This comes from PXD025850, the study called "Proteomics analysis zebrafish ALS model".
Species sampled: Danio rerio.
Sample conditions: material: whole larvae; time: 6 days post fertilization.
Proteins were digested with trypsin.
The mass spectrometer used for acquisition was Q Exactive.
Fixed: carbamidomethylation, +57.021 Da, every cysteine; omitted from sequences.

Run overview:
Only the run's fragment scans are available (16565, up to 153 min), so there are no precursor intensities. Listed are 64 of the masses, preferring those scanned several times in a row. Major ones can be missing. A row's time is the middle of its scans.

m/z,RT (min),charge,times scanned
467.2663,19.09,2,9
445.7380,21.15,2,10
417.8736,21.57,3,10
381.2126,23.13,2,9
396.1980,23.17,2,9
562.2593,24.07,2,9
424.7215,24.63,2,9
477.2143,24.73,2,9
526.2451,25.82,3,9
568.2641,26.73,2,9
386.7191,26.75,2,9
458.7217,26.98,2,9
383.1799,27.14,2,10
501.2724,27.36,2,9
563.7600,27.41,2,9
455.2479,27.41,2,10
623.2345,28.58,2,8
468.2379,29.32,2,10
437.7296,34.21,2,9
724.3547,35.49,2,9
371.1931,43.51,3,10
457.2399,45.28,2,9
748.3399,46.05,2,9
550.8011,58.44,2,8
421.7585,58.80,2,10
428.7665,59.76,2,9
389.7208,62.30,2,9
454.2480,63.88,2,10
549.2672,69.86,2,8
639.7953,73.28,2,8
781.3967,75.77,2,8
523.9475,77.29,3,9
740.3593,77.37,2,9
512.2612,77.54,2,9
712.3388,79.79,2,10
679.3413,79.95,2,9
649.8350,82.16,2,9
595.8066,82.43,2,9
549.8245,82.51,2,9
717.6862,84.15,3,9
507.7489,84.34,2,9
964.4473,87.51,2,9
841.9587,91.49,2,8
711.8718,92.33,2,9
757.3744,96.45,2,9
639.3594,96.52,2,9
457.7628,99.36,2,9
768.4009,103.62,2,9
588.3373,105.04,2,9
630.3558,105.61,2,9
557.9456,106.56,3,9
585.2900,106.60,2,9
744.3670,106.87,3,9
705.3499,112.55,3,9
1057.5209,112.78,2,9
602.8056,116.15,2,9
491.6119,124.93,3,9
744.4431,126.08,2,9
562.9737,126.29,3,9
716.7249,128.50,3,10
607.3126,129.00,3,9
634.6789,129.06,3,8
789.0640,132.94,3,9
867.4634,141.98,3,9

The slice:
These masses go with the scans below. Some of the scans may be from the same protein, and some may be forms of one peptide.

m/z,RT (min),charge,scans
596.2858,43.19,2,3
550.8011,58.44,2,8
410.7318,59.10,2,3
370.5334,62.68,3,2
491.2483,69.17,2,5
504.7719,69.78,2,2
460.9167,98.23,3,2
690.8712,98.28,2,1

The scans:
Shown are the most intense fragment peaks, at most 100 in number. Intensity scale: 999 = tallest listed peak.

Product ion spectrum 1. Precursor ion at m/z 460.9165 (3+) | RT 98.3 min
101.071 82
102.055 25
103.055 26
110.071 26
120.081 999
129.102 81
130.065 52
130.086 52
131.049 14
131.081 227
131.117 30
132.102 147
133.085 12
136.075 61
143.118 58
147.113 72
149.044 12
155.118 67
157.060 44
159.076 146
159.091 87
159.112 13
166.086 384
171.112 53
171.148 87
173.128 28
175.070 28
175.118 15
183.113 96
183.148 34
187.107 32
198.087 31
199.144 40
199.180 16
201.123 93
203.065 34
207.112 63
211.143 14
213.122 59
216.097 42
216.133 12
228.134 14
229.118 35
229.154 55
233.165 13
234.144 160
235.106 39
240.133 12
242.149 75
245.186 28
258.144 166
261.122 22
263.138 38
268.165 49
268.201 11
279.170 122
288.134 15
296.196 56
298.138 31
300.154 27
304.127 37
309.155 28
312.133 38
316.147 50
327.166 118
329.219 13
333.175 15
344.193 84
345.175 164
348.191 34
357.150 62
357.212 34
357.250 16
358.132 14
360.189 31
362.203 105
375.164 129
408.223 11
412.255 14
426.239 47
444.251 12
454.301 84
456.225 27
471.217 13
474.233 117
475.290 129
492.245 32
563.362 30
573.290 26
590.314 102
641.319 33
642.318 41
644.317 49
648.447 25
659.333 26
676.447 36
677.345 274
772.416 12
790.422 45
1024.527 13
First choice: SAVVSFLSDIQSK
Confidence in the match: confident
Protein: Serotransferrin (tfa, B8JL43)
Matched peaks:
* 101.071 = Imm-Q
* 120.081 = Imm-F
* 129.102 = y1-H2O
* 130.086 = y1-NH3
* 131.081 = a2
* 143.118 = int AV-CO
* 147.113 = y1
* 159.076 = b2
* 159.112 = int VS-CO
* 171.112 = int AV
* 171.148 = int VV-CO
* 173.128 = int LS-CO
* 175.070 = int SD-CO
* 183.113 = int LS-H2O
* 187.107 = int VS
* 198.087 = int QS-H2O
* 199.144 = int VV
* 201.123 = int LS
* 203.065 = int SD
* 207.112 = int SF-CO
* 216.097 = int QS
* 216.133 = y2-H2O
* 229.118 = int DI
* 234.144 = y2
* 235.106 = int SF
* 240.133 = b3-H2O
* 242.149 = int IQ
* 258.144 = b3
* 298.138 = int LSD-H2O
* 316.147 = int LSD
* 329.219 = a4
* 344.193 = y3-H2O
* 345.175 = y3-NH3
* 348.191 = int SFL
* 357.212 = b4
* 362.203 = y3
* 475.290 = y4
* 573.290 = y5-NH3
* 590.314 = y5
* 659.333 = y6-H2O
* 677.345 = y6
* 772.416 = y7-H2O
* 790.422 = y7
* 1024.527 = y9

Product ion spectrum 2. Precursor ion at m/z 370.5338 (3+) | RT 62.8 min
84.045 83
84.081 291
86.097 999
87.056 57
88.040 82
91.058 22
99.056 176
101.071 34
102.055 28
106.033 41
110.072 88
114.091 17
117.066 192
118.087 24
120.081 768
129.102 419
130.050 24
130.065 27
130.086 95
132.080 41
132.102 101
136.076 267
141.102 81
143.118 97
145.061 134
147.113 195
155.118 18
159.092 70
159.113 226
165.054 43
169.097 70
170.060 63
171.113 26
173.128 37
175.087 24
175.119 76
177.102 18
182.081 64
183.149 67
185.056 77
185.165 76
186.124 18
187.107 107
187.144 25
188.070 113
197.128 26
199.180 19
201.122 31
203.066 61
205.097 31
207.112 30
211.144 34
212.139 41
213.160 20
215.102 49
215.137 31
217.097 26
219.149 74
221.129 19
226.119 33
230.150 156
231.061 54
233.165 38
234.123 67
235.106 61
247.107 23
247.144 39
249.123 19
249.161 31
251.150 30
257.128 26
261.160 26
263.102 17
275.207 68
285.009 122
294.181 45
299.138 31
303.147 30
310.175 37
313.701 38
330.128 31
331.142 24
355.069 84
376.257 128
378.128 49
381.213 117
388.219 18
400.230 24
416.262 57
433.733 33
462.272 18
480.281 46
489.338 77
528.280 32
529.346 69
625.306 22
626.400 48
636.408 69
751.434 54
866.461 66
First choice: GSVDDFLTKK
Confidence in the match: confident
Protein: Serotransferrin (tfa, B8JL43)
Matched peaks:
* 84.081 = Imm-K-NH3
* 86.097 = Imm-L/I
* 88.040 = Imm-D
* 117.066 = a2
* 120.081 = Imm-F
* 129.102 = y1-H2O
* 130.086 = y1-NH3
* 145.061 = b2
* 147.113 = y1
* 226.119 = b3-H2O
* 275.207 = y2
* 330.128 = int VDD
* 376.257 = y3
* 378.128 = int DDF
* 433.733 = y7²⁺
* 489.338 = y4
* 636.408 = y5
* 751.434 = y6
* 866.461 = y7

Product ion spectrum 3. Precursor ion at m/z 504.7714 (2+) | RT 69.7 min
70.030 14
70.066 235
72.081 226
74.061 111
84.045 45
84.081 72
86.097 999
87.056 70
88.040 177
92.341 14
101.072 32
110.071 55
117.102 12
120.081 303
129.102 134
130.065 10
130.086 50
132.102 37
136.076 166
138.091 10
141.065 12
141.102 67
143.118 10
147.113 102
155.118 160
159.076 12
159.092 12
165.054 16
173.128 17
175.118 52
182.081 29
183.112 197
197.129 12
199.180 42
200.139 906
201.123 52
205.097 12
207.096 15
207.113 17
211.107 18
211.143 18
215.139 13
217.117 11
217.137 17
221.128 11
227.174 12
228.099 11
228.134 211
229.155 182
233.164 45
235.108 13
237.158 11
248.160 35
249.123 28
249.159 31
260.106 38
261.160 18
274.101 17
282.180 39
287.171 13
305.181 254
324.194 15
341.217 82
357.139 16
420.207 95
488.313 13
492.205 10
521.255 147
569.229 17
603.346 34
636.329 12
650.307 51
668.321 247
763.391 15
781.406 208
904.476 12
First choice: NLLFTDGTK
Confidence in the match: confident
Protein: Serotransferrin (tfa, B8JL43)
Matched peaks:
* 74.061 = Imm-T
* 84.081 = Imm-K-NH3
* 86.097 = Imm-L/I
* 87.056 = a1
* 88.040 = Imm-D
* 120.081 = Imm-F
* 129.102 = y1-H2O
* 130.086 = y1-NH3
* 141.065 = int GT-H2O
* 147.113 = y1
* 159.076 = int GT
* 199.180 = int LL-CO
* 200.139 = a2
* 211.107 = b2-NH3
* 221.128 = int FT-CO
* 227.174 = int LL
* 228.134 = b2
* 233.164 = int LF-CO
* 248.160 = y2
* 249.123 = int FT
* 261.160 = int LF
* 274.101 = int TDG
* 287.171 = y3-H2O
* 305.181 = y3
* 324.194 = b3-NH3
* 341.217 = b3
* 420.207 = y4
* 521.255 = y5
* 650.307 = y6-H2O
* 668.321 = y6
* 763.391 = y7-H2O
* 781.406 = y7

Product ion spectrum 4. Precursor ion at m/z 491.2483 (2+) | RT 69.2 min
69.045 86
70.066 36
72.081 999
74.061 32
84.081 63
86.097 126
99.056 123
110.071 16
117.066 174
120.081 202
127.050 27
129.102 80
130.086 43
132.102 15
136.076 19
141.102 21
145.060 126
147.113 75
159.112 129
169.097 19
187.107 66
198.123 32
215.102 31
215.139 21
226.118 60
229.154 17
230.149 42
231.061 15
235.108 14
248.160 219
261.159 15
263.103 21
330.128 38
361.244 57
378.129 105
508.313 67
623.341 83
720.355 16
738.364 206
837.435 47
Compared with scan 2, the neutral mass is about 128.10 Da lighter. The peaks in common include that scan's b2 and y1. Shifted by that mass: that scan's y3 to 248.160 (y2 here), y4 to 361.244 (y3 here), y5 to 508.313 (y4 here), y6 to 623.341 (y5 here), y7 to 738.364 (y6 here).
First choice: GSVDDFLTK
Confidence in the match: confident
Protein: Serotransferrin (tfa, B8JL43)
Matched peaks:
* 72.081 = Imm-V
* 74.061 = Imm-T
* 84.081 = Imm-K-NH3
* 86.097 = Imm-L/I
* 117.066 = a2
* 120.081 = Imm-F
* 127.050 = b2-H2O
* 129.102 = y1-H2O
* 130.086 = y1-NH3
* 145.060 = b2
* 147.113 = y1
* 159.112 = int SV-CO
* 169.097 = int SV-H2O
* 187.107 = int SV
* 215.102 = int VD
* 215.139 = int LT
* 226.118 = b3-H2O
* 230.149 = y2-H2O
* 231.061 = int DD
* 235.108 = int DF-CO
* 248.160 = y2
* 261.159 = int FL
* 263.103 = int DF
* 330.128 = int VDD
* 361.244 = y3
* 378.129 = int DDF
* 508.313 = y4
* 623.341 = y5
* 720.355 = y6-H2O
* 738.364 = y6
* 837.435 = y7

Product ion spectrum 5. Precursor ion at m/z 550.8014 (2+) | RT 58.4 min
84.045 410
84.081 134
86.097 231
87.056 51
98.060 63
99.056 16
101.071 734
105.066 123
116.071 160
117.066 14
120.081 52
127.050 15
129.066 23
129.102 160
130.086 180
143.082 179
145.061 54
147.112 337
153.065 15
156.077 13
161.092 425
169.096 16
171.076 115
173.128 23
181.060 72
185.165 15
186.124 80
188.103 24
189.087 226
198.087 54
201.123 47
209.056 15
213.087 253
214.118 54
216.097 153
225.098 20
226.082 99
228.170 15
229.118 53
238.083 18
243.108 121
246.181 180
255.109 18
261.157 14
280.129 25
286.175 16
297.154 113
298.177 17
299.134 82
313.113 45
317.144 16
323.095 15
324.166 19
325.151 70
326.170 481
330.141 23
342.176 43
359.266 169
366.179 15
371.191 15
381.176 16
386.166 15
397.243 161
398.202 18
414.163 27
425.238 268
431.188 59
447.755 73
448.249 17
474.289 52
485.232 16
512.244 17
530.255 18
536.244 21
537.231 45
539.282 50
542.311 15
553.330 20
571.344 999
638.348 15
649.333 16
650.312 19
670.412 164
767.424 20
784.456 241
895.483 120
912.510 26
First choice: TSQNVPDLVK
Confidence in the match: confident
Protein: Serotransferrin (tfa, B8JL43)
Matched peaks:
* 84.045 = Imm-Q-NH3
* 84.081 = Imm-K-NH3
* 86.097 = Imm-L/I
* 87.056 = Imm-N
* 101.071 = Imm-Q
* 129.102 = y1-H2O
* 130.086 = y1-NH3
* 147.112 = y1
* 161.092 = a2
* 171.076 = b2-H2O
* 186.124 = int NV-CO
* 188.103 = int SQ-CO
* 189.087 = b2
* 198.087 = int SQ-H2O
* 201.123 = int DL-CO
* 213.087 = int PD
* 214.118 = int NV
* 216.097 = int SQ
* 228.170 = y2-H2O
* 229.118 = int DL
* 243.108 = int QN
* 246.181 = y2
* 286.175 = y5²⁺
* 299.134 = b3-H2O
* 317.144 = b3
* 326.170 = int PDL
* 330.141 = int SQN
* 342.176 = int QNV
* 359.266 = y3
* 414.163 = b4-NH3
* 425.238 = int VPDL
* 431.188 = b4
* 447.755 = y8-H2O²⁺
* 448.249 = y8-NH3²⁺
* 474.289 = y4
* 512.244 = b5-H2O
* 530.255 = b5
* 553.330 = y5-H2O
* 571.344 = y5
* 670.412 = y6
* 767.424 = y7-NH3
* 784.456 = y7
* 895.483 = y8-NH3
* 912.510 = y8

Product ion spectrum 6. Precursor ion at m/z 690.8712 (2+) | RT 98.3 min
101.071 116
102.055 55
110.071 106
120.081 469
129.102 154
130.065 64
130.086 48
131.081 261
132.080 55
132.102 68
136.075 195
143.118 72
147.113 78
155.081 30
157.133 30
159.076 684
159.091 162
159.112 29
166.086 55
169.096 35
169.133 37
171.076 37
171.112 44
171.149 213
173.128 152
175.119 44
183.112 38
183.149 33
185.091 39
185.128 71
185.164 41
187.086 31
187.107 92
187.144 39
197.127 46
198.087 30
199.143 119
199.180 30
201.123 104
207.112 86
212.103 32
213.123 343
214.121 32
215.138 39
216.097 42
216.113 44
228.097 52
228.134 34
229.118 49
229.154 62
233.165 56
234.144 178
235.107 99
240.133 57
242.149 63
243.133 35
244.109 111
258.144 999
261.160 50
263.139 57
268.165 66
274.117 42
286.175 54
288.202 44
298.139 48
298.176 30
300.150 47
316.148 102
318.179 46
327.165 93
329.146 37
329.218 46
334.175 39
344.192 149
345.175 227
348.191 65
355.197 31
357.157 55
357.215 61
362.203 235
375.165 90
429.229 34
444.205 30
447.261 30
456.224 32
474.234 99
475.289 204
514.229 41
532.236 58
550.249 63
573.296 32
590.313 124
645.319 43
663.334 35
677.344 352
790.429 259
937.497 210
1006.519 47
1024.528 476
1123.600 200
The same neutral mass as scan 1, at another charge and at about the same time. Shared peaks include that scan's y1, y2, y3, y4, y5, y6, y7 and y9.
First choice: SAVVSFLSDIQSK
Confidence in the match: confident
Protein: Serotransferrin (tfa, B8JL43)
Matched peaks:
* 101.071 = Imm-Q
* 120.081 = Imm-F
* 129.102 = y1-H2O
* 130.086 = y1-NH3
* 131.081 = a2
* 143.118 = int AV-CO
* 147.113 = y1
* 159.076 = b2
* 159.112 = int VS-CO
* 169.096 = int VS-H2O
* 171.112 = int AV
* 171.149 = int VV-CO
* 173.128 = int LS-CO
* 183.112 = int LS-H2O
* 187.107 = int VS
* 198.087 = int QS-H2O
* 199.143 = int VV
* 201.123 = int LS
* 207.112 = int SF-CO
* 216.097 = int QS
* 229.118 = int DI
* 233.165 = int FL-CO
* 234.144 = y2
* 235.107 = int SF
* 240.133 = b3-H2O
* 242.149 = int IQ
* 258.144 = b3
* 261.160 = int FL
* 268.165 = int VVS-H2O
* 286.175 = int VVS
* 298.139 = int LSD-H2O
* 316.148 = int LSD
* 329.218 = a4
* 334.175 = int VSF
* 344.192 = y3-H2O
* 345.175 = y3-NH3
* 348.191 = int SFL
* 357.215 = b4
* 362.203 = y3
* 444.205 = int SDIQ
* 447.261 = int VSFL
* 475.289 = y4
* 573.296 = b6-H2O
* 590.313 = y5
* 677.344 = y6
* 790.429 = y7
* 937.497 = y8
* 1006.519 = y9-H2O
* 1024.528 = y9
* 1123.600 = y10

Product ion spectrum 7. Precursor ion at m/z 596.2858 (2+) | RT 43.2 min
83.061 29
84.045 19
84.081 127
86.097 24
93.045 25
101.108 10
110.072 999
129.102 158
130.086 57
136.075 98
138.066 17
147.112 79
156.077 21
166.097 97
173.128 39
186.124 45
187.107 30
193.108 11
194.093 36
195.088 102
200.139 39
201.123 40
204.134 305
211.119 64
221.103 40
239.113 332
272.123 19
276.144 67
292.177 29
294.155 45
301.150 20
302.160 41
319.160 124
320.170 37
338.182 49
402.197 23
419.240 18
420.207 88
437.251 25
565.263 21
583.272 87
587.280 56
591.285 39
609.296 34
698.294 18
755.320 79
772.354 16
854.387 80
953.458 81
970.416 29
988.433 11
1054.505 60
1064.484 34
First choice: HTVVGDYTDGK
Confidence in the match: confident
Protein: Serotransferrin (tfa, B8JL43)
Matched peaks:
* 84.081 = Imm-K-NH3
* 101.108 = Imm-K
* 110.072 = Imm-H
* 129.102 = y1-H2O
* 130.086 = y1-NH3
* 136.075 = Imm-Y
* 147.112 = y1
* 173.128 = int TV-CO
* 186.124 = y2-H2O
* 187.107 = y2-NH3
* 201.123 = int TV
* 204.134 = y2
* 211.119 = a2
* 221.103 = b2-H2O
* 239.113 = b2
* 272.123 = int VGD
* 301.150 = y3-H2O
* 319.160 = y3
* 320.170 = b3-H2O
* 338.182 = b3
* 402.197 = y4-H2O
* 419.240 = b4-H2O
* 420.207 = y4
* 437.251 = b4
* 565.263 = y5-H2O
* 583.272 = y5
* 587.280 = parent-H2O²⁺
* 591.285 = b6-H2O
* 609.296 = b6
* 698.294 = y6
* 755.320 = y7
* 772.354 = b7
* 854.387 = y8
* 953.458 = y9
* 970.416 = b9-H2O
* 988.433 = b9
* 1054.505 = y10

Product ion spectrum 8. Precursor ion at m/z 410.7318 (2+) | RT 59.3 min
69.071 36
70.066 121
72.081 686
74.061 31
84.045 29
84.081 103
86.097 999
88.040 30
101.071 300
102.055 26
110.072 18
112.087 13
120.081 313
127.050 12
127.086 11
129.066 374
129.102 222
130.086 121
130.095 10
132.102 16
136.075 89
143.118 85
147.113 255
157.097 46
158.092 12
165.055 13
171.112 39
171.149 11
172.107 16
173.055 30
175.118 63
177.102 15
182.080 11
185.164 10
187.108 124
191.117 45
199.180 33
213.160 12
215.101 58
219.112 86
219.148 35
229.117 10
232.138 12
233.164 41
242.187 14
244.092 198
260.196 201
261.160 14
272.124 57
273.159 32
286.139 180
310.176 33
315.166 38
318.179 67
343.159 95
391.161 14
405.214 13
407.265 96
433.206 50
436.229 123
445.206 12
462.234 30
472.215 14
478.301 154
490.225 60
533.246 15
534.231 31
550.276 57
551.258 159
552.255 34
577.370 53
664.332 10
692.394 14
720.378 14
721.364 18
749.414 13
First choice: AGDVAFIK
Confidence in the match: confident
Protein: Serotransferrin (tfa, B8JL43)
Matched peaks:
* 72.081 = Imm-V
* 84.081 = Imm-K-NH3
* 86.097 = Imm-L/I
* 88.040 = Imm-D
* 101.071 = a2
* 120.081 = Imm-F
* 129.066 = b2
* 129.102 = y1-H2O
* 130.086 = y1-NH3
* 143.118 = int VA-CO
* 147.113 = y1
* 171.112 = int VA
* 173.055 = int GD
* 187.108 = int DV-CO
* 191.117 = int AF-CO
* 215.101 = int DV
* 219.112 = int AF
* 233.164 = int FI-CO
* 242.187 = y2-H2O
* 244.092 = b3
* 260.196 = y2
* 261.160 = int FI
* 272.124 = int GDV
* 286.139 = int DVA
* 315.166 = a4
* 318.179 = int VAF
* 343.159 = b4
* 407.265 = y3
* 433.206 = int DVAF
* 478.301 = y4
* 577.370 = y5
* 692.394 = y6
* 749.414 = y7

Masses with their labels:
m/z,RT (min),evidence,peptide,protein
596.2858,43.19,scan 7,HTVVGDYTDGK,tfa
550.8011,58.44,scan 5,TSQNVPDLVK,tfa
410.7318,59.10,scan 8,AGDVAFIK,tfa
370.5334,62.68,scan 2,GSVDDFLTKK,tfa
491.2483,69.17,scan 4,GSVDDFLTK,tfa
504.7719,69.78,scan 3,NLLFTDGTK,tfa
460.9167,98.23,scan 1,SAVVSFLSDIQSK,tfa
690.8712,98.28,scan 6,SAVVSFLSDIQSK,tfa

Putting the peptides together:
- Scans 1, 2, 3, 4, 5, 6, 7 and 8: 7 peptides of Serotransferrin (tfa, B8JL43). These scans cover residues 526-544, 595-607, 619-627, 634-643 and 654-663 of its 673 residues.